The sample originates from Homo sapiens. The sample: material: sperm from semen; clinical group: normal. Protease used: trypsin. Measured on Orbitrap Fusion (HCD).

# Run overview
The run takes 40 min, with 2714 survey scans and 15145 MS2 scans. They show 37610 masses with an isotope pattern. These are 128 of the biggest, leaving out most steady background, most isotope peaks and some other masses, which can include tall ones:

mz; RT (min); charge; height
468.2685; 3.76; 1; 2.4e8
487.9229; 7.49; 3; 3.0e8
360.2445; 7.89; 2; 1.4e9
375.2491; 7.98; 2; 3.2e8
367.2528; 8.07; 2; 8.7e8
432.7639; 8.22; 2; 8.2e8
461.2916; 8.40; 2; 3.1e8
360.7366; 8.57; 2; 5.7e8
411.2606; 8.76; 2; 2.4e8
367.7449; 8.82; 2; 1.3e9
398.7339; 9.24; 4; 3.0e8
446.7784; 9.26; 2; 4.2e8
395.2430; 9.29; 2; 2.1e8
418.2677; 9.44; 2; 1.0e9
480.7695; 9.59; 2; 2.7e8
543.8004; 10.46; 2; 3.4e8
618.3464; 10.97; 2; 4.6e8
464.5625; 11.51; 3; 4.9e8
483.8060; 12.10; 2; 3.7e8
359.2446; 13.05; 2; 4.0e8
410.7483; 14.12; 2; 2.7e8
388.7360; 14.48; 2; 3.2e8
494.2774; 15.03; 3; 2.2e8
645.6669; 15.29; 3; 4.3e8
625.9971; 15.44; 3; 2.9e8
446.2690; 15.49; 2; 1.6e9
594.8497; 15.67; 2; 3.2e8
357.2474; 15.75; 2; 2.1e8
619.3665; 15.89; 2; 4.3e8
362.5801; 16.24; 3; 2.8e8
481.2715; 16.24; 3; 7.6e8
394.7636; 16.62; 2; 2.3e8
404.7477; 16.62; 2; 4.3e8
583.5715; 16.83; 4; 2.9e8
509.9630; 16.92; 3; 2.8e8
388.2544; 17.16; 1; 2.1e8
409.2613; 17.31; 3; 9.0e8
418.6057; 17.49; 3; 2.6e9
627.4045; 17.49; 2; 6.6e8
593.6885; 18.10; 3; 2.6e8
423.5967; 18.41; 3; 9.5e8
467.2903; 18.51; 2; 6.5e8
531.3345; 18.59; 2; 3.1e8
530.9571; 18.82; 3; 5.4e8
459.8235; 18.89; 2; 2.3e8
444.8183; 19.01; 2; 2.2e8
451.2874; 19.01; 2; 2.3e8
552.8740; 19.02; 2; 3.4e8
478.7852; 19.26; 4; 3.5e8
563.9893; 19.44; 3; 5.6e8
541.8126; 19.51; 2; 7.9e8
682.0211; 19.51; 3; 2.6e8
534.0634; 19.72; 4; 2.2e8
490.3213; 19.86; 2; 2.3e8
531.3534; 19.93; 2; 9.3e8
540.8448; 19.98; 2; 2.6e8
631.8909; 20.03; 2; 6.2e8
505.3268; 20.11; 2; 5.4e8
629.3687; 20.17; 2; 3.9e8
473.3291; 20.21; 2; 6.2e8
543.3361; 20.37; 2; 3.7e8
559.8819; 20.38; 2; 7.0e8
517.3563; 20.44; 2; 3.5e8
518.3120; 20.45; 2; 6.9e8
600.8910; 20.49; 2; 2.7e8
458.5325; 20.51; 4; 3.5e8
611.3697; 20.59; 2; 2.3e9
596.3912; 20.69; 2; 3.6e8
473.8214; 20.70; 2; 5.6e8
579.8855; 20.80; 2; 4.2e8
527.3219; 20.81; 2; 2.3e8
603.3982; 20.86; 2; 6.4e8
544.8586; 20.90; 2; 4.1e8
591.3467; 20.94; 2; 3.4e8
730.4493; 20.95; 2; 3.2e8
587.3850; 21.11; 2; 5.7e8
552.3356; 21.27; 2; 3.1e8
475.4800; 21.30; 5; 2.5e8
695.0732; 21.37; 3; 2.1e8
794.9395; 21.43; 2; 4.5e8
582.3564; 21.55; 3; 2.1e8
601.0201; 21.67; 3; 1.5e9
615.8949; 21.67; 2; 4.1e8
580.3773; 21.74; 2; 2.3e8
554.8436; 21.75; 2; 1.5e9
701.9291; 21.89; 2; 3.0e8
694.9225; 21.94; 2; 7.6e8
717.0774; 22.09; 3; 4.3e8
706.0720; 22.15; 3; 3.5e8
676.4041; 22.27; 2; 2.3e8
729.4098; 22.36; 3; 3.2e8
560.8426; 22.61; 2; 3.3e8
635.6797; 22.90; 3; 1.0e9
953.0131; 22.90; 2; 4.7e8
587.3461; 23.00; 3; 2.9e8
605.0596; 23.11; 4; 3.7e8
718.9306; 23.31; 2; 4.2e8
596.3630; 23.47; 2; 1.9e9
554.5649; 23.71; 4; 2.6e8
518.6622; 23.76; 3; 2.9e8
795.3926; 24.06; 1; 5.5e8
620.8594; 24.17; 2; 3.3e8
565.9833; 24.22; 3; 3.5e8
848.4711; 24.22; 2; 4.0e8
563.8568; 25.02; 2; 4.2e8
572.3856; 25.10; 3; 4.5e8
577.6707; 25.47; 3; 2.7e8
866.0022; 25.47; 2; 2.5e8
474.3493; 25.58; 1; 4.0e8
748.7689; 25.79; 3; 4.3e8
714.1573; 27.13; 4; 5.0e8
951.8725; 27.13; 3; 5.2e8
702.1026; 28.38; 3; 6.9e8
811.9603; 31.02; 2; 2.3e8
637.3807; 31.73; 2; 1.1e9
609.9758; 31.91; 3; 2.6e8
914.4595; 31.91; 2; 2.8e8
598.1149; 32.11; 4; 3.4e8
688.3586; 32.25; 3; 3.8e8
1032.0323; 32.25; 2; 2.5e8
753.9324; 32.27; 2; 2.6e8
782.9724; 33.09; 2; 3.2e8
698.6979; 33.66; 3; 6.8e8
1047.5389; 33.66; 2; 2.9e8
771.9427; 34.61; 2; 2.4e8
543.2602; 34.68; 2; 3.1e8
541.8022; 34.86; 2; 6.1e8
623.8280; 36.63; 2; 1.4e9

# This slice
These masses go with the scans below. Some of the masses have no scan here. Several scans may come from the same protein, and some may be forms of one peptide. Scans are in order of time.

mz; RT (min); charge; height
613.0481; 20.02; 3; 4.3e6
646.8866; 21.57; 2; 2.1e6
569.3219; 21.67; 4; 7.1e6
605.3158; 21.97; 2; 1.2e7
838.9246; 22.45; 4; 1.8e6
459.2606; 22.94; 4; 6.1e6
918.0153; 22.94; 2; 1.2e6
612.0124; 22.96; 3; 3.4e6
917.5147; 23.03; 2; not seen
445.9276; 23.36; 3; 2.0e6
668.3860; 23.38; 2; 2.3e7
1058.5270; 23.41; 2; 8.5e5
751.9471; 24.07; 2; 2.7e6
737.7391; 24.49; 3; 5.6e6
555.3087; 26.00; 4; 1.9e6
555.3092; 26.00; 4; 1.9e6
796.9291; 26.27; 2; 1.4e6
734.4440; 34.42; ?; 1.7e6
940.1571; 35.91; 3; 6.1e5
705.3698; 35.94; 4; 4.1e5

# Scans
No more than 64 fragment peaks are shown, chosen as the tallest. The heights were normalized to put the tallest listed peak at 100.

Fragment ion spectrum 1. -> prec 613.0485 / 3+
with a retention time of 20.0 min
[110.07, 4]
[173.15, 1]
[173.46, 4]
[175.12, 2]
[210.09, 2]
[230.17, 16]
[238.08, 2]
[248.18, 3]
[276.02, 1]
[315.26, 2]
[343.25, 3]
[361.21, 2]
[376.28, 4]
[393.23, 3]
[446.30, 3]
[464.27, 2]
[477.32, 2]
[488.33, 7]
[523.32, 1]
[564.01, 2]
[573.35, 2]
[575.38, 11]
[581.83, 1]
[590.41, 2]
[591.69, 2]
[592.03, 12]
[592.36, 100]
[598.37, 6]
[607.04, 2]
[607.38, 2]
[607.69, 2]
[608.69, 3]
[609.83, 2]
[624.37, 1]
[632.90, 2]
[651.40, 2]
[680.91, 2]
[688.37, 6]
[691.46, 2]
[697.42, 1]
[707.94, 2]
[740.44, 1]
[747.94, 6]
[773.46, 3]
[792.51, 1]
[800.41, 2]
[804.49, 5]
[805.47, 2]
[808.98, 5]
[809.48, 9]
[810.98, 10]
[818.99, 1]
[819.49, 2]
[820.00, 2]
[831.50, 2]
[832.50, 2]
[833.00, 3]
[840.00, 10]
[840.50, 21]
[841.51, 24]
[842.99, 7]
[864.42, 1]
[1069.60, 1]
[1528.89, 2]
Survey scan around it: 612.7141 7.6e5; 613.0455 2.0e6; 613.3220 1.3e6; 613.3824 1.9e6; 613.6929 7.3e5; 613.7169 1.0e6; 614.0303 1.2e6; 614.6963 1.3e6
Candidate: [+229.1629]-LTEDK[+229.1629]TTLTK[+229.1629] (90%)
From: EF-hand calcium-binding domain-containing protein 6 (EFCAB6, Q5THR3)
Marked peaks: 376.28 (y1) | 477.32 (y2) | 590.41 (y3) | 691.46 (y4) | 575.38 (y6++) | 632.90 (y7++) | 697.42 (y8++) | 747.94 (y9++) | 343.25 (b1) | 573.35 (b3) | 688.37 (b4) | 523.32 (b5++) | 624.37 (b7++) | 680.91 (b8++) | 315.26 (a1) | 607.04 (parent-H2O+++) | 230.17 (intact tag) | 607.38 (parent-H2O+++ isotope)

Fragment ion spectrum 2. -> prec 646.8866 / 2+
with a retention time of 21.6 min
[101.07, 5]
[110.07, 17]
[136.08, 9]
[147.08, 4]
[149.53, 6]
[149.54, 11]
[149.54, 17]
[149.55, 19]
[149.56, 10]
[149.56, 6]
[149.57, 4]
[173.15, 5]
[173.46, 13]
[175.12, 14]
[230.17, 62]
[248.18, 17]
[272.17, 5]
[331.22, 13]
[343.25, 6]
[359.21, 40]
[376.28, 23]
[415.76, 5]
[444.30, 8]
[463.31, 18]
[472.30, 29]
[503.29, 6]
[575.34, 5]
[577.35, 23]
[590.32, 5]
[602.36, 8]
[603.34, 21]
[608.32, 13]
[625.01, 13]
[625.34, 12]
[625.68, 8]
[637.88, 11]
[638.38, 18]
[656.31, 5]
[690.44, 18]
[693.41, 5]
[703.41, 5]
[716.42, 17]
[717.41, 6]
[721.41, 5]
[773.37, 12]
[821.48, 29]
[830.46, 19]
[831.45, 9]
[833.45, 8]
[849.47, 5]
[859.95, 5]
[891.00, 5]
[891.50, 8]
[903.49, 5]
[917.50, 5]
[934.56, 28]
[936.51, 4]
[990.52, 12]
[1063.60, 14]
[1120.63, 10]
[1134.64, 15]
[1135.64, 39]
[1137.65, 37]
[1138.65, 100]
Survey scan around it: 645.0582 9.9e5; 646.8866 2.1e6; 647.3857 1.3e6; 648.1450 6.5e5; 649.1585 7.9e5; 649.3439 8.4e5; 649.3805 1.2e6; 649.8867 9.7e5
Candidate: [+229.1629]-EIMLNSK[+229.1629] (99%)
From: Mitogen-activated protein kinase 1 (MAPK1, P28482) (or a close relative)
Marked peaks: 376.28 (y1) | 463.31 (y2) | 577.35 (y3) | 690.44 (y4) | 821.48 (y5) | 934.56 (y6) | 359.21 (b1) | 472.30 (b2) | 603.34 (b3) | 716.42 (b4) | 830.46 (b5) | 917.50 (b6) | 331.22 (a1) | 444.30 (a2) | 575.34 (a3) | 637.88 (parent-H2O++) | 638.38 (parent-NH3++) | 230.17 (intact tag)

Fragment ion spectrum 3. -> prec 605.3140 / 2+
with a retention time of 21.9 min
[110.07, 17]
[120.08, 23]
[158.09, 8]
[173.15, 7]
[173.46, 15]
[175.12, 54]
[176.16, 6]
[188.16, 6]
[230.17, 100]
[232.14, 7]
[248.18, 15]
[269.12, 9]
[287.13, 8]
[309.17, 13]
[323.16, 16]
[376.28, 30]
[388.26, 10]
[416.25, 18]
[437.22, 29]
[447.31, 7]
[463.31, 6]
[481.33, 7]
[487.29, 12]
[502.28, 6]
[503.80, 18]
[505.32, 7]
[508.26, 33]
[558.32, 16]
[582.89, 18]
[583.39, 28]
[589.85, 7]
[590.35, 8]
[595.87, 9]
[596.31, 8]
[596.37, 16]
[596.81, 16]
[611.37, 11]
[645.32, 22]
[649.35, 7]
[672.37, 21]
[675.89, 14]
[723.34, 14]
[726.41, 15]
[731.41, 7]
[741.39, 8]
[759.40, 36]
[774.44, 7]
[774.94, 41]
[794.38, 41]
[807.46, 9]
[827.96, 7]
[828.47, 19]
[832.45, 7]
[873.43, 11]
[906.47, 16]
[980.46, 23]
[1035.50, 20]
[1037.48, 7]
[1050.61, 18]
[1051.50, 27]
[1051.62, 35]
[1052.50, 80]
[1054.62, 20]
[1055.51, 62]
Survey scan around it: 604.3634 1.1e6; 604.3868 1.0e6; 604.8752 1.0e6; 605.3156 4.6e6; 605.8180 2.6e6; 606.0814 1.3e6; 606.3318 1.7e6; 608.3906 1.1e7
Candidate: [+229.1629]-WAANSFER (99%)
From: Leucine carboxyl methyltransferase 1 (LCMT1, Q9UIC8)
Marked peaks: 175.12 (y1) | 723.34 (y6) | 794.38 (y7) | 416.25 (b1) | 487.29 (b2) | 558.32 (b3) | 672.37 (b4) | 759.40 (b5) | 906.47 (b6) | 1035.50 (b7) | 158.09 (y1-NH3) | 287.13 (y2-NH3) | 741.39 (b5-H2O) | 388.26 (a1) | 731.41 (a5) | 596.31 (parent-H2O++) | 596.81 (parent-NH3++) | 120.08 (imm. F) | 230.17 (intact tag)

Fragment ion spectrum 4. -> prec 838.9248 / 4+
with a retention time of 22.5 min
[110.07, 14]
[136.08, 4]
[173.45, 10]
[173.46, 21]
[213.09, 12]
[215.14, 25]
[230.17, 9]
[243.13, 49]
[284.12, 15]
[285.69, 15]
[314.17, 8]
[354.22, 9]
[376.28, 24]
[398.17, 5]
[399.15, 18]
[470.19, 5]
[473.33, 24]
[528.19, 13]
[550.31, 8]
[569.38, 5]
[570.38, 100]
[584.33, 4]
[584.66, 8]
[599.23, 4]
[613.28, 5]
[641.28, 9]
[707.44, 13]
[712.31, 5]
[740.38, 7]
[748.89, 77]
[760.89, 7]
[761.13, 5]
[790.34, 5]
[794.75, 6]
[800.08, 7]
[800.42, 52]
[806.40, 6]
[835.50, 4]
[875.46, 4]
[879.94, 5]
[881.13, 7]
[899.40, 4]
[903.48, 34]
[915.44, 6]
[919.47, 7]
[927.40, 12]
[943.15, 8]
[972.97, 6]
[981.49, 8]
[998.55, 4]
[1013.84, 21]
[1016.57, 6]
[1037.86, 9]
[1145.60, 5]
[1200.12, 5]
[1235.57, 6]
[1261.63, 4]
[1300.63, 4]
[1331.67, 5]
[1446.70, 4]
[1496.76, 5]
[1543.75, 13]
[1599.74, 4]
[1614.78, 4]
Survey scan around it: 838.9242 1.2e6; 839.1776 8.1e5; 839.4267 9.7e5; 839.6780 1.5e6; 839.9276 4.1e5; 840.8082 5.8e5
Candidate: LEAPDADELPK[+229.1629]GEFDPGQDTYQHPPK[+229.1629] (99%)
From: Aconitate hydratase, mitochondrial (ACO2, Q99798)
Marked peaks: 376.28 (y1) | 473.33 (y2) | 570.38 (y3) | 285.69 (y3++) | 707.44 (y4) | 354.22 (y4++) | 835.50 (y5) | 550.31 (y7++) | 1496.76 (y11) | 748.89 (y11++) | 806.40 (y12++) | 879.94 (y13++) | 972.97 (y15++) | 1200.12 (y17++) | 800.42 (y17+++) | 881.13 (y19+++) | 919.47 (y20+++) | 943.15 (y21+++) | 981.49 (y22+++) | 1013.84 (y23+++) | 243.13 (b2) | 314.17 (b3) | 712.31 (b7) | 740.38 (y11-NH3++) | 215.14 (a2) | 213.09 (internal PD) | 284.12 (internal APD) | 398.17 (internal DPGQ) | 399.15 (internal PDAD) | 528.19 (internal PDADE) | 641.28 (internal PDADEL) | 903.48 (internal PK[+229.1629]GEFD) | 110.07 (imm. H) | 136.08 (imm. Y) | 230.17 (intact tag)

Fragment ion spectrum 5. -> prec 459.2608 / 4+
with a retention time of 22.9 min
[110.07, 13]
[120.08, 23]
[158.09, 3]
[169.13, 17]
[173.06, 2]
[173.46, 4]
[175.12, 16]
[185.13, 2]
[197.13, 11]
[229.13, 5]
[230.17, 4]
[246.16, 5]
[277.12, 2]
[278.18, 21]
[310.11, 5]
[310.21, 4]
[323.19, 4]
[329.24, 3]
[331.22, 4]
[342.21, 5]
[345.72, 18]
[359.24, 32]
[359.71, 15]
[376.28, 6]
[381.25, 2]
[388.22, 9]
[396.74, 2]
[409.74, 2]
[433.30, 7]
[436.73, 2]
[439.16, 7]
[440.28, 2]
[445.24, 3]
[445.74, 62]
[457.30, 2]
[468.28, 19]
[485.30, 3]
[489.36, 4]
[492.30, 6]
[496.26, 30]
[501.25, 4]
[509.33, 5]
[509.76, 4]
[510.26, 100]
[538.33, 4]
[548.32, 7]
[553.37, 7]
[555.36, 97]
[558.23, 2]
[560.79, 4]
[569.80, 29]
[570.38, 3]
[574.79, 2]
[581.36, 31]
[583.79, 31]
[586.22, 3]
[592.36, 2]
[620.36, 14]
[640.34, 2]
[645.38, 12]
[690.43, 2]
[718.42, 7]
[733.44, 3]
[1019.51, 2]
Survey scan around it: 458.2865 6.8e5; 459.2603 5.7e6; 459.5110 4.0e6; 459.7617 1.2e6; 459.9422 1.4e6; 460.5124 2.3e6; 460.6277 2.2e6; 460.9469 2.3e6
Candidate: [+229.1629]-THLHGDEFLPVLAR (99%)
From: Stabilizer of axonemal microtubules 4 (SAXO4, Q7Z5V6)
Marked peaks: 175.12 (y1) | 246.16 (y2) | 359.24 (y3) | 555.36 (y5) | 278.18 (y5++) | 331.22 (b1) | 468.28 (b2) | 581.36 (b3) | 718.42 (b4) | 359.71 (b4++) | 388.22 (b5++) | 445.74 (b6++) | 1019.51 (b7) | 510.26 (b7++) | 583.79 (b8++) | 640.34 (b9++) | 158.09 (y1-NH3) | 229.13 (y2-NH3) | 342.21 (y3-NH3) | 538.33 (y5-NH3) | 436.73 (b6-H2O++) | 501.25 (b7-H2O++) | 574.79 (b8-H2O++) | 440.28 (a2) | 553.37 (a3) | 690.43 (a4) | 169.13 (internal PV-CO) | 173.06 (internal GD) | 185.13 (internal LA) | 197.13 (internal PV) | 277.12 (internal EF) | 310.11 (internal HGD) | 310.21 (internal LPV) | 381.25 (internal PVLA) | 439.16 (internal HGDE) | 110.07 (imm. H) | 120.08 (imm. F) | 230.17 (intact tag)
Probable second peptide in the scan: [+229.1629]-VYQLPDGK[+229.1629] (3+), giving 376.28 (y1) | 433.30 (y2) | 492.30 (b2) | 548.32 (y3) | 620.36 (b3) | 645.38 (y4) | 733.44 (b4)

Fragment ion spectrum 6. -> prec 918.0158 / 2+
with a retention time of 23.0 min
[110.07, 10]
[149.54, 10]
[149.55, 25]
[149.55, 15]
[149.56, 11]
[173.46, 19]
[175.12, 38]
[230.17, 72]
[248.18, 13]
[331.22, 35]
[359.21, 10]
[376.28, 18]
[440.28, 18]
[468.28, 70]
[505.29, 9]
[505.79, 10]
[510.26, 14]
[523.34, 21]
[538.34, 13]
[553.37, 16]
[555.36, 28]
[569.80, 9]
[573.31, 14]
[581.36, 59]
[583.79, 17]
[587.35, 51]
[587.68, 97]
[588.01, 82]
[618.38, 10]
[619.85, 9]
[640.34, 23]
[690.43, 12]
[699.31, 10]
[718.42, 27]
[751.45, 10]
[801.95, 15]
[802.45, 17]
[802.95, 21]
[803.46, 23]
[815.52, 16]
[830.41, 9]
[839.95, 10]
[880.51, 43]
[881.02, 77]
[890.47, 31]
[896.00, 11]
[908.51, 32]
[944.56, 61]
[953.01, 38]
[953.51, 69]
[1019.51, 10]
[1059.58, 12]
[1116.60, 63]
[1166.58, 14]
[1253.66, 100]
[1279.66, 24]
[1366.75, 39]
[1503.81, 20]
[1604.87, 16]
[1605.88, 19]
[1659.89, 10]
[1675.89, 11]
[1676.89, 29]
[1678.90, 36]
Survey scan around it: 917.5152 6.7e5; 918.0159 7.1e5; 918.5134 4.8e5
Candidate: [+229.1629]-THLHGDEFLPVLAR picked at isotope +1 (99%)
From: Stabilizer of axonemal microtubules 4 (SAXO4, Q7Z5V6)
Marked peaks: 175.12 (y1) | 555.36 (y5) | 815.52 (y7) | 944.56 (y8) | 1059.58 (y9) | 1116.60 (y10) | 1253.66 (y11) | 1366.75 (y12) | 1503.81 (y13) | 331.22 (b1) | 468.28 (b2) | 581.36 (b3) | 718.42 (b4) | 890.47 (b6) | 1019.51 (b7) | 510.26 (b7++) | 1166.58 (b8) | 583.79 (b8++) | 1279.66 (b9) | 640.34 (b9++) | 538.34 (y5-NH3) | 440.28 (a2) | 553.37 (a3) | 690.43 (a4) | 908.51 (parent-H2O++) | 110.07 (imm. H) | 230.17 (intact tag)

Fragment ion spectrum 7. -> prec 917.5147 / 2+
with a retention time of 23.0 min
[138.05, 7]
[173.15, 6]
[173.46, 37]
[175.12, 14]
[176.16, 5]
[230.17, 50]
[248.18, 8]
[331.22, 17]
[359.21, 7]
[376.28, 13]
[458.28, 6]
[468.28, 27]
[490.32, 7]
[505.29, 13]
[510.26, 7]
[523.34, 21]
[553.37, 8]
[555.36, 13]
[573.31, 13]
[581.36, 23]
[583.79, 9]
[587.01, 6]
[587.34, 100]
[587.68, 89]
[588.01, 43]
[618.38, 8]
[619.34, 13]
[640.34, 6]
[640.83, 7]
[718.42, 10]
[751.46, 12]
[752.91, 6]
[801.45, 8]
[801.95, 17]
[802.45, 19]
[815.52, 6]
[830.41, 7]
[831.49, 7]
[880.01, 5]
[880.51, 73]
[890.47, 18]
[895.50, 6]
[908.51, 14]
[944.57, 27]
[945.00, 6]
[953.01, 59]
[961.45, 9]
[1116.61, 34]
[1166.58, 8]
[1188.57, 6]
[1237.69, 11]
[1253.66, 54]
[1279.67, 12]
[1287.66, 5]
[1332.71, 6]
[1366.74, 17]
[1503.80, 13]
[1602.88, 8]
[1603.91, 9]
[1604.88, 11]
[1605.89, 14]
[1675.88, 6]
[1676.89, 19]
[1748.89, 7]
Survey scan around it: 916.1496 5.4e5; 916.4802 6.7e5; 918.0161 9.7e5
The same neutral mass as scan 5, in a different charge state and at about the same time. Shared peaks include that scan's b2, b3, b4, b7++, b8++, b9++, y1 and y5.
Candidate: [+229.1629]-THLHGDEFLPVLAR (99%)
From: Stabilizer of axonemal microtubules 4 (SAXO4, Q7Z5V6)
Marked peaks: 175.12 (y1) | 555.36 (y5) | 815.52 (y7) | 1116.61 (y10) | 1253.66 (y11) | 1366.74 (y12) | 1503.80 (y13) | 331.22 (b1) | 468.28 (b2) | 581.36 (b3) | 718.42 (b4) | 890.47 (b6) | 510.26 (b7++) | 1166.58 (b8) | 583.79 (b8++) | 1279.67 (b9) | 640.34 (b9++) | 553.37 (a3) | 908.51 (parent-H2O++) | 230.17 (intact tag) | 640.83 (b9++ isotope)

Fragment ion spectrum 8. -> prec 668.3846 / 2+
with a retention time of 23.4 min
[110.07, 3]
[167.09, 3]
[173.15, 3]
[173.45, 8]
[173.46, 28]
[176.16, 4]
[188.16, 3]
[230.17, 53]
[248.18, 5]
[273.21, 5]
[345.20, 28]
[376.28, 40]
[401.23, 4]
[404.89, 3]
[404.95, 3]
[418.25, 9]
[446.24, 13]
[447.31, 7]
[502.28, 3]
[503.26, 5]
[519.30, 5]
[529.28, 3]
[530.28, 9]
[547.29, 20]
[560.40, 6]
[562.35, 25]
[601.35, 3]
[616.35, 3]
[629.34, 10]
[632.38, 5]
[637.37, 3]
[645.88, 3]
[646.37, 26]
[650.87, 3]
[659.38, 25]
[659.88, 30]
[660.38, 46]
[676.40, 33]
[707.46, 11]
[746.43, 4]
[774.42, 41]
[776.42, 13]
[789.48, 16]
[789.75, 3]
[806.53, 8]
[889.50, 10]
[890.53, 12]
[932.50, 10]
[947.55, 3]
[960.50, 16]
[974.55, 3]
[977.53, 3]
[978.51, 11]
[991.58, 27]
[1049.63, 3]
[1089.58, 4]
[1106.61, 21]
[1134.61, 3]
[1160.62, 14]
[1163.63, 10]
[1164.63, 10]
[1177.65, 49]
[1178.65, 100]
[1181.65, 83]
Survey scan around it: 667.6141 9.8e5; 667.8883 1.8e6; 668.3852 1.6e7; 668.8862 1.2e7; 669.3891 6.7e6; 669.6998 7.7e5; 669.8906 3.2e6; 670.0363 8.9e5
Candidate: [+229.1629]-DTTLNWK[+229.1629] (90%)
From: Thymidylate kinase (DTYMK, P23919)
Marked peaks: 376.28 (y1) | 562.35 (y2) | 676.40 (y3) | 789.48 (y4) | 890.53 (y5) | 991.58 (y6) | 345.20 (b1) | 446.24 (b2) | 547.29 (b3) | 660.38 (b4) | 774.42 (b5) | 960.50 (b6) | 974.55 (y6-NH3) | 529.28 (b3-H2O) | 418.25 (a2) | 519.30 (a3) | 632.38 (a4) | 746.43 (a5) | 932.50 (a6) | 659.38 (parent-H2O++) | 659.88 (parent-NH3++) | 230.17 (intact tag)

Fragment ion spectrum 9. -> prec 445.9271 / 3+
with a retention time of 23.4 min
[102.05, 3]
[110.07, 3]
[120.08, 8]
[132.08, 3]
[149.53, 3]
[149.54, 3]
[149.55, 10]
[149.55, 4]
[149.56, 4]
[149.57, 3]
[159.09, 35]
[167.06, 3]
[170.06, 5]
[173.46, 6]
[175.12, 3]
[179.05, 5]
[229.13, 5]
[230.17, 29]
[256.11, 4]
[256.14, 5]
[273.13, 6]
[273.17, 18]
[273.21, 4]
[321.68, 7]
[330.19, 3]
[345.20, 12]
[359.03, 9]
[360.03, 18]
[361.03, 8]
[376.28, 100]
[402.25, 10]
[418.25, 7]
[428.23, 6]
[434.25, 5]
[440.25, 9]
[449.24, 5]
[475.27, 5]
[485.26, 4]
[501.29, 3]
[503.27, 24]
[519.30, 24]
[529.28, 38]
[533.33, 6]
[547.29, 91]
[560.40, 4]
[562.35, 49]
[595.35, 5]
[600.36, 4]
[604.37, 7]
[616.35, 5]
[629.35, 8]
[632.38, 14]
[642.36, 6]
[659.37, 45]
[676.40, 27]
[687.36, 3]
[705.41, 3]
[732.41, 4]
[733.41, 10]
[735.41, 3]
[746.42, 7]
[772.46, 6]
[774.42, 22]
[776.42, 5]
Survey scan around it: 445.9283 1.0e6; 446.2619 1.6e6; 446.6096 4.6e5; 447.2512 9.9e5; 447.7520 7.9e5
The same neutral mass as scan 8, at another charge and at about the same time. Shared peaks include scan 8's b1, b3, b5, y1, y2 and y3.
Candidate: [+229.1629]-DTTLNWK[+229.1629] (95%)
From: Thymidylate kinase (DTYMK, P23919)
Marked peaks: 376.28 (y1) | 562.35 (y2) | 676.40 (y3) | 345.20 (b1) | 547.29 (b3) | 774.42 (b5) | 273.17 (y2-NH3++) | 659.37 (y3-NH3) | 330.19 (y3-NH3++) | 772.46 (y4-NH3) | 428.23 (b2-H2O) | 529.28 (b3-H2O) | 642.36 (b4-H2O) | 418.25 (a2) | 519.30 (a3) | 746.42 (a5) | 440.25 (parent-NH3+++) | 159.09 (imm. W) | 230.17 (intact tag)

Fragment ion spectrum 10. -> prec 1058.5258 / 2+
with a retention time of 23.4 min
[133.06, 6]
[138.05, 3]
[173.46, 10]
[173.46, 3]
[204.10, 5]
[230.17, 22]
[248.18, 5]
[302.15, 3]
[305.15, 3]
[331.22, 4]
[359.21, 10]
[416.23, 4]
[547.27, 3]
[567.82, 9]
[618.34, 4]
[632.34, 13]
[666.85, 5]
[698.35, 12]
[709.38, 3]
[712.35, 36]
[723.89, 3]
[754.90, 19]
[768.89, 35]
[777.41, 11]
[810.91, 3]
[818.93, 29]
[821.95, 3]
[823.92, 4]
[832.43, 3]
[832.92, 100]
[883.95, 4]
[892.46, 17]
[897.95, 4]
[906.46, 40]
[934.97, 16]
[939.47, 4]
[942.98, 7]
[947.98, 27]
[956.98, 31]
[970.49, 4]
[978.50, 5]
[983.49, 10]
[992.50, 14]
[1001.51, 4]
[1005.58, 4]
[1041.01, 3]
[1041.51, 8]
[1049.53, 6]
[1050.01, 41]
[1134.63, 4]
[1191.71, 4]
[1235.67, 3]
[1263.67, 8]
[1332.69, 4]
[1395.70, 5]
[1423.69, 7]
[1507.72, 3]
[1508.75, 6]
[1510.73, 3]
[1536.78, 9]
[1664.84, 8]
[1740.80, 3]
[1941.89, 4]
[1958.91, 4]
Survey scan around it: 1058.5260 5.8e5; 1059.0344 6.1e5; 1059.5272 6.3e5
Candidate: [+229.1629]-EGMTK[+229.1629]EEC[+57.0215]LQFTAN (99%)
From: Proteasome subunit beta type-6 (PSMB6, P28072)
Marked peaks: 133.06 (y1) | 204.10 (y2) | 305.15 (y3) | 359.21 (b1) | 416.23 (b2) | 547.27 (b3) | 1005.58 (b5) | 1134.63 (b6) | 1263.67 (b7) | 632.34 (b7++) | 1423.69 (b8) | 712.35 (b8++) | 1536.78 (b9) | 768.89 (b9++) | 1664.84 (b10) | 832.92 (b10++) | 906.46 (b11++) | 956.98 (b12++) | 992.50 (b13++) | 1740.80 (y13-NH3) | 823.92 (b10-H2O++) | 897.95 (b11-NH3++) | 947.98 (b12-H2O++) | 983.49 (b13-H2O++) | 331.22 (a1) | 1235.67 (a7) | 1395.70 (a8) | 1050.01 (parent-NH3++) | 230.17 (intact tag)

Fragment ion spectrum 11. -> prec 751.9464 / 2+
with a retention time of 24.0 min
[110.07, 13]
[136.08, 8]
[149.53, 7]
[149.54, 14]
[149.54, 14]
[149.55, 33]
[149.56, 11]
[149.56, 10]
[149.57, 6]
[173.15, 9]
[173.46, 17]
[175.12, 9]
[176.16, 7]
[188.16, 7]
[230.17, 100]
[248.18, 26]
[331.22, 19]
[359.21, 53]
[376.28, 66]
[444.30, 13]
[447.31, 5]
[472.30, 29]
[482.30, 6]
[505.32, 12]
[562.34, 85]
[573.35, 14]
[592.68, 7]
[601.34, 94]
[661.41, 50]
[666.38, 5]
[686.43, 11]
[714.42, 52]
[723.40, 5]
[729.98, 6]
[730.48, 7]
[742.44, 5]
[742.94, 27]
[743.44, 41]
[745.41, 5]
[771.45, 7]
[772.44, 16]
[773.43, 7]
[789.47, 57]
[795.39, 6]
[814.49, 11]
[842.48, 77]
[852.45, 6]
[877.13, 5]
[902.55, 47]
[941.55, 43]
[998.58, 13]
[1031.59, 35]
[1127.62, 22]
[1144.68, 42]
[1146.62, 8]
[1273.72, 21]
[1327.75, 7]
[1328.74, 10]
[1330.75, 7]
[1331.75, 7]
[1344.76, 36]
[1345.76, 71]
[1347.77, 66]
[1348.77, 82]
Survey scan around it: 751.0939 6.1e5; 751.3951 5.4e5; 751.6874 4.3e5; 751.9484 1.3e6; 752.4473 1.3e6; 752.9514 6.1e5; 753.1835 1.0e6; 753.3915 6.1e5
Candidate: [+229.1629]-ELEIQVGEK[+229.1629] (99%)
From: EF-hand calcium-binding domain-containing protein 6 (EFCAB6, Q5THR3)
Marked peaks: 376.28 (y1) | 505.32 (y2) | 562.34 (y3) | 661.41 (y4) | 789.47 (y5) | 902.55 (y6) | 1031.59 (y7) | 1144.68 (y8) | 359.21 (b1) | 472.30 (b2) | 601.34 (b3) | 714.42 (b4) | 842.48 (b5) | 941.55 (b6) | 998.58 (b7) | 1127.62 (b8) | 771.45 (y5-H2O) | 772.44 (y5-NH3) | 331.22 (a1) | 444.30 (a2) | 573.35 (a3) | 686.43 (a4) | 814.49 (a5) | 742.94 (parent-H2O++) | 743.44 (parent-NH3++) | 230.17 (intact tag)

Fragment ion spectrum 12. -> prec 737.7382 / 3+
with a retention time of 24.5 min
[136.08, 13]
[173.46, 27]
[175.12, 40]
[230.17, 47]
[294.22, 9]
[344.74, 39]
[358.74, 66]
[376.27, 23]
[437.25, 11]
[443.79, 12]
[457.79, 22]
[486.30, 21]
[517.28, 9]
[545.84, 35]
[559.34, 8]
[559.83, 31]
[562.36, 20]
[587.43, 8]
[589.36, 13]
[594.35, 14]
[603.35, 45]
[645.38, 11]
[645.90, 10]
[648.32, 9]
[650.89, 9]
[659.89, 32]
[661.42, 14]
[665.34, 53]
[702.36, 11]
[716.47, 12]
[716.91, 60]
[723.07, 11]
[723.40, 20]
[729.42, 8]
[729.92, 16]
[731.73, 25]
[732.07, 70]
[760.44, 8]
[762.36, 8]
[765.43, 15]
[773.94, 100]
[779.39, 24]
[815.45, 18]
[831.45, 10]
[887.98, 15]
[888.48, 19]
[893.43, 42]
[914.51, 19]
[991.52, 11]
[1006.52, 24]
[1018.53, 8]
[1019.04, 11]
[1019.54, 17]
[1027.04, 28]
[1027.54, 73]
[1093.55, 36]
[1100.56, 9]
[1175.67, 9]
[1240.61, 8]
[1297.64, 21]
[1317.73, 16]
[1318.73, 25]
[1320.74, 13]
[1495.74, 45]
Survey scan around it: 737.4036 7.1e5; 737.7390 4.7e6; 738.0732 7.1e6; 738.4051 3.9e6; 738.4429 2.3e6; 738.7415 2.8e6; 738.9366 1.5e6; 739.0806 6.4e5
Candidate: [+229.1629]-K[+229.1629]EPTGFSLNNPMYVR (99%)
From: Stabilizer of axonemal microtubules 4 (SAXO4, Q7Z5V6)
Marked peaks: 175.12 (y1) | 437.25 (y3) | 665.34 (y5) | 779.39 (y6) | 893.43 (y7) | 1006.52 (y8) | 1093.55 (y9) | 1240.61 (y10) | 1297.64 (y11) | 1495.74 (y13) | 587.43 (b1) | 294.22 (b1++) | 716.47 (b2) | 358.74 (b2++) | 457.79 (b4++) | 486.30 (b5++) | 559.83 (b6++) | 603.35 (b7++) | 659.89 (b8++) | 716.91 (b9++) | 773.94 (b10++) | 887.98 (b12++) | 648.32 (y5-NH3) | 762.36 (y6-NH3) | 594.35 (b7-H2O++) | 650.89 (b8-H2O++) | 765.43 (b10-NH3++) | 731.73 (parent-H2O+++) | 732.07 (parent-NH3+++) | 136.08 (imm. Y) | 230.17 (intact tag) | 888.48 (b12++ isotope)
Probable second peptide in the scan: [+229.1629]-ASENAIVWK[+229.1629] (2+), giving 376.27 (y1) | 517.28 (b3) | 562.36 (y2) | 661.42 (y3) | 702.36 (b5) | 815.45 (b6) | 914.51 (b7) | 1175.67 (y8)

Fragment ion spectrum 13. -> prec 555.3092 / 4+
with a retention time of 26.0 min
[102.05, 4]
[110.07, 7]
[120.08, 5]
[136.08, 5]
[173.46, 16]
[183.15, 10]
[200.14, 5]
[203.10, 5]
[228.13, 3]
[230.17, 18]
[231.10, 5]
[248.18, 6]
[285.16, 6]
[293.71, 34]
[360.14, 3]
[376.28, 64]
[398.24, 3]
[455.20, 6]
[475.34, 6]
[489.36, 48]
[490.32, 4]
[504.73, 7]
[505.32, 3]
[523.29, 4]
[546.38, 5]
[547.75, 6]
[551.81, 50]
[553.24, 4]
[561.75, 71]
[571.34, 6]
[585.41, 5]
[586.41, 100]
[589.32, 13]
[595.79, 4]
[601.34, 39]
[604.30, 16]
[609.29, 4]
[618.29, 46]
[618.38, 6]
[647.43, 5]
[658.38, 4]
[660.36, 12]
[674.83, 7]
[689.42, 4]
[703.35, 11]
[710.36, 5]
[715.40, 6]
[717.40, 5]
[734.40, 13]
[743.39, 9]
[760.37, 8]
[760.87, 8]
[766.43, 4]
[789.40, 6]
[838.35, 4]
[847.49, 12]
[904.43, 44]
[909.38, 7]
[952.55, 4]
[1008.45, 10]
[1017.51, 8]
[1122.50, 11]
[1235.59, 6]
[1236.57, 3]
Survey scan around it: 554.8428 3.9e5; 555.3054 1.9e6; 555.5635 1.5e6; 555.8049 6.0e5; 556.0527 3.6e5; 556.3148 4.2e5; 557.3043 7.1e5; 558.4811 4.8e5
Candidate: TEEFHGHAVNLLGNLPLK[+229.1629] (99%)
From: Chaperone Ric-8A (RIC8A, Q9NPQ8)
Marked peaks: 376.28 (y1) | 489.36 (y2) | 586.41 (y3) | 293.71 (y3++) | 571.34 (y14+++) | 231.10 (b2) | 360.14 (b3) | 838.35 (b7) | 909.38 (b8) | 455.20 (b8++) | 1008.45 (b9) | 504.73 (b9++) | 1122.50 (b10) | 561.75 (b10++) | 1235.59 (b11) | 618.29 (b11++) | 674.83 (b12++) | 703.35 (b13++) | 760.37 (b14++) | 609.29 (b11-H2O++) | 203.10 (a2) | 200.14 (internal NL-CO) | 228.13 (internal NL) | 285.16 (internal AVN) | 398.24 (internal AVNL) | 102.05 (imm. E) | 110.07 (imm. H) | 120.08 (imm. F) | 230.17 (intact tag) | 760.87 (b14++ isotope)

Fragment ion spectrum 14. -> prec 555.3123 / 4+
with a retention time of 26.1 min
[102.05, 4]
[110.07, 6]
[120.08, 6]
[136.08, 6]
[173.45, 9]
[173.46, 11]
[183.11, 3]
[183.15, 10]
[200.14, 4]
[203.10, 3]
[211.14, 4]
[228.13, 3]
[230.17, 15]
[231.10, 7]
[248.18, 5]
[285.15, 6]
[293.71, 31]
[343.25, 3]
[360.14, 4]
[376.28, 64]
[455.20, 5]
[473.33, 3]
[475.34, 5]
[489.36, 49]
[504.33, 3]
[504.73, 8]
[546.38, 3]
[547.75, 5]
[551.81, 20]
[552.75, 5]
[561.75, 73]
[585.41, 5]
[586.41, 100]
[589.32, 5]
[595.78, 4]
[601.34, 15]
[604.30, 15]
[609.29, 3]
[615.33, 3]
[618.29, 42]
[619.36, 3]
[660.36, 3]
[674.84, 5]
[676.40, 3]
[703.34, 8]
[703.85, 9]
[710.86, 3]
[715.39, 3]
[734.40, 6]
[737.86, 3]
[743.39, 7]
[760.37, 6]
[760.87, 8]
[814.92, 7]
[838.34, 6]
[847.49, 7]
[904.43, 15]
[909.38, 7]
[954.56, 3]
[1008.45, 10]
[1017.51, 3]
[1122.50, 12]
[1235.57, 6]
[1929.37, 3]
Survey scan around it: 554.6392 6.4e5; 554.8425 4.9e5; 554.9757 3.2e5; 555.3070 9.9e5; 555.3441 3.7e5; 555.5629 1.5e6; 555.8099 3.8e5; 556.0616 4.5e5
Same precursor as scan 13 and at about the same time. Recurring here: that scan's b11++, b12++, b13++, b14++, y1, y2, y3 and y3++.
Candidate: TEEFHGHAVNLLGNLPLK[+229.1629] (99%)
From: Chaperone Ric-8A (RIC8A, Q9NPQ8)
Marked peaks: 376.28 (y1) | 489.36 (y2) | 586.41 (y3) | 293.71 (y3++) | 231.10 (b2) | 360.14 (b3) | 838.34 (b7) | 909.38 (b8) | 455.20 (b8++) | 1008.45 (b9) | 504.73 (b9++) | 1122.50 (b10) | 561.75 (b10++) | 1235.57 (b11) | 618.29 (b11++) | 674.84 (b12++) | 703.34 (b13++) | 760.37 (b14++) | 552.75 (b10-H2O++) | 609.29 (b11-H2O++) | 203.10 (a2) | 183.15 (internal LP-CO) | 200.14 (internal NL-CO) | 211.14 (internal LP) | 228.13 (internal NL) | 285.15 (internal AVN) | 102.05 (imm. E) | 110.07 (imm. H) | 120.08 (imm. F) | 230.17 (intact tag) | 703.85 (b13++ isotope) | 760.87 (b14++ isotope)

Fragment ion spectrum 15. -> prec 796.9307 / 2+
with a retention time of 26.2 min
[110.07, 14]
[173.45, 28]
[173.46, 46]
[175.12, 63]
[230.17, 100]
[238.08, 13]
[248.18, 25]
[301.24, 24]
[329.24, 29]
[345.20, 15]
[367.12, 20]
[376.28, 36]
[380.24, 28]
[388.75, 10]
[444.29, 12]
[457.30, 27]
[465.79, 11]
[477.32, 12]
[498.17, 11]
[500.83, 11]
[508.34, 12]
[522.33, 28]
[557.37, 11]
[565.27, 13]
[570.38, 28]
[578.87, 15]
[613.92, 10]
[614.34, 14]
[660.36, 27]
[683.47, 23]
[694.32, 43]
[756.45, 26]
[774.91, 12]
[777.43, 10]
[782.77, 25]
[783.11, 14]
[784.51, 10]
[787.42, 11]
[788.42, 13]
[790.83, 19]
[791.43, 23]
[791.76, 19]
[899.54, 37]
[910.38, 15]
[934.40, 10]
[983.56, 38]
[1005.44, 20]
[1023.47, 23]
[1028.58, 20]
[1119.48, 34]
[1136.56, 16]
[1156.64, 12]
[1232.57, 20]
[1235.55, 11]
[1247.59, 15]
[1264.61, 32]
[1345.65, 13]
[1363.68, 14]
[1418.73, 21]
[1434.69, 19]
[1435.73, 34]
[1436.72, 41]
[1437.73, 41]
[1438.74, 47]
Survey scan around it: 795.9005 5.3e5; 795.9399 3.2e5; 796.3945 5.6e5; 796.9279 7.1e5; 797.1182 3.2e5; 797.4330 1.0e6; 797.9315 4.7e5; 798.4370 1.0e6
Candidate: [+229.1629]-VQILTDEQFDR (99%)
From: EF-hand calcium-binding domain-containing protein 6 (EFCAB6, Q5THR3)
Marked peaks: 175.12 (y1) | 565.27 (y4) | 694.32 (y5) | 910.38 (y7) | 1023.47 (y8) | 1136.56 (y9) | 1264.61 (y10) | 329.24 (b1) | 457.30 (b2) | 570.38 (b3) | 683.47 (b4) | 784.51 (b5) | 899.54 (b6) | 1028.58 (b7) | 1156.64 (b8) | 1418.73 (b10) | 1247.59 (y10-NH3) | 301.24 (a1) | 230.17 (intact tag)

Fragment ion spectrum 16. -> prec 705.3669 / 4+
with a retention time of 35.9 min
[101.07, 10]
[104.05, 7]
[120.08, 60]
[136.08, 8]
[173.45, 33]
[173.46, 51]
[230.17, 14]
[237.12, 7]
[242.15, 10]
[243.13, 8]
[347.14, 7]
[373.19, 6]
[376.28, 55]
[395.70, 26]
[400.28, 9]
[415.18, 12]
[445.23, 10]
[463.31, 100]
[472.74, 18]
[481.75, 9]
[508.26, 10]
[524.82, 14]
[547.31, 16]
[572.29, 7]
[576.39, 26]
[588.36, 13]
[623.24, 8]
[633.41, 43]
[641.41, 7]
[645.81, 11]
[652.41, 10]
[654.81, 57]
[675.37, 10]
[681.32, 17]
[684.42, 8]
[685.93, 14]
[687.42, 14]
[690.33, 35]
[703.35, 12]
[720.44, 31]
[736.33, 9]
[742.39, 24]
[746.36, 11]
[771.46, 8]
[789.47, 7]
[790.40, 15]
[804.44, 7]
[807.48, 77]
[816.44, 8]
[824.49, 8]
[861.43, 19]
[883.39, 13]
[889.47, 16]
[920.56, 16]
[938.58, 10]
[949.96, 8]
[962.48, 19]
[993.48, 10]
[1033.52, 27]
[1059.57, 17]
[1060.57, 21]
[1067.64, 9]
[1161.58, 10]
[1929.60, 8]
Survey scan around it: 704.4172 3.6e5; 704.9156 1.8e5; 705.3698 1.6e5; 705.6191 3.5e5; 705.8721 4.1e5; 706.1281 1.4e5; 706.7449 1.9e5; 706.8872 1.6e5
Candidate: [+229.1629]-VAM[+15.9949]QDATAQM[+15.9949]AMLQFISSGLSK[+229.1629] (98%)
From: Aconitate hydratase, mitochondrial (ACO2, Q99798)
Marked peaks: 376.28 (y1) | 463.31 (y2) | 576.39 (y3) | 633.41 (y4) | 720.44 (y5) | 807.48 (y6) | 920.56 (y7) | 1067.64 (y8) | 400.28 (b2) | 547.31 (b3) | 675.37 (b4) | 790.40 (b5) | 861.43 (b6) | 962.48 (b7) | 1033.52 (b8) | 1161.58 (b9) | 789.47 (y6-H2O) | 242.15 (internal LQ) | 347.14 (internal AM[+15.9949]Q) | 373.19 (internal MLQ) | 101.07 (imm. Q) | 104.05 (imm. M) | 120.08 (imm. F) | 230.17 (intact tag)

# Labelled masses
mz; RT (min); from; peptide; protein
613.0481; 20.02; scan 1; [+229.1629]-LTEDK[+229.1629]TTLTK[+229.1629]; EFCAB6
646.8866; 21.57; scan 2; [+229.1629]-EIMLNSK[+229.1629]; MAPK1 (or a close relative)
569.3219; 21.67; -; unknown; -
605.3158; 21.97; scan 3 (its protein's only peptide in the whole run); [+229.1629]-WAANSFER; LCMT1 (rests on one peptide)
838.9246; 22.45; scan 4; LEAPDADELPK[+229.1629]GEFDPGQDTYQHPPK[+229.1629]; ACO2
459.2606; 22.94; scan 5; [+229.1629]-THLHGDEFLPVLAR; SAXO4
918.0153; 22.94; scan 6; [+229.1629]-THLHGDEFLPVLAR picked at isotope +1; SAXO4
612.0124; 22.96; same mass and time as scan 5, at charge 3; [+229.1629]-THLHGDEFLPVLAR; SAXO4
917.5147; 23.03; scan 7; [+229.1629]-THLHGDEFLPVLAR; SAXO4
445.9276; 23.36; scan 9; [+229.1629]-DTTLNWK[+229.1629]; DTYMK
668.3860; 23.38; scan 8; [+229.1629]-DTTLNWK[+229.1629]; DTYMK
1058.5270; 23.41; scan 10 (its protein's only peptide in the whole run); [+229.1629]-EGMTK[+229.1629]EEC[+57.0215]LQFTAN; PSMB6 (rests on one peptide)
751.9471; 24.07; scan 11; [+229.1629]-ELEIQVGEK[+229.1629]; EFCAB6
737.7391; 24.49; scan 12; [+229.1629]-K[+229.1629]EPTGFSLNNPMYVR; SAXO4
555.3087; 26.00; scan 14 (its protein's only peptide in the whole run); TEEFHGHAVNLLGNLPLK[+229.1629]; RIC8A (rests on one peptide)
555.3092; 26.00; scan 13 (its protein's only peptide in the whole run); TEEFHGHAVNLLGNLPLK[+229.1629]; RIC8A (rests on one peptide)
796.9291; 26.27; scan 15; [+229.1629]-VQILTDEQFDR; EFCAB6
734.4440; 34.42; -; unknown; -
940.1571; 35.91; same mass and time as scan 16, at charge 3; [+229.1629]-VAM[+15.9949]QDATAQM[+15.9949]AMLQFISSGLSK[+229.1629]; ACO2
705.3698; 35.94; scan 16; [+229.1629]-VAM[+15.9949]QDATAQM[+15.9949]AMLQFISSGLSK[+229.1629]; ACO2

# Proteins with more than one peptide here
- Scans 1, 11 and 15: 3 peptides of EF-hand calcium-binding domain-containing protein 6 (EFCAB6, Q5THR3). These scans cover residues 161-169, 608-617 and 1209-1219 of its 1501 residues.
- Scans 4 and 16: 2 peptides of Aconitate hydratase, mitochondrial (ACO2, Q99798). These scans cover residues 96-117 and 524-549 of its 780 residues.
- Scans 5, 6, 7 and 12: 2 peptides of Stabilizer of axonemal microtubules 4 (SAXO4, Q7Z5V6). These scans cover residues 246-259 and 316-330 of its 425 residues.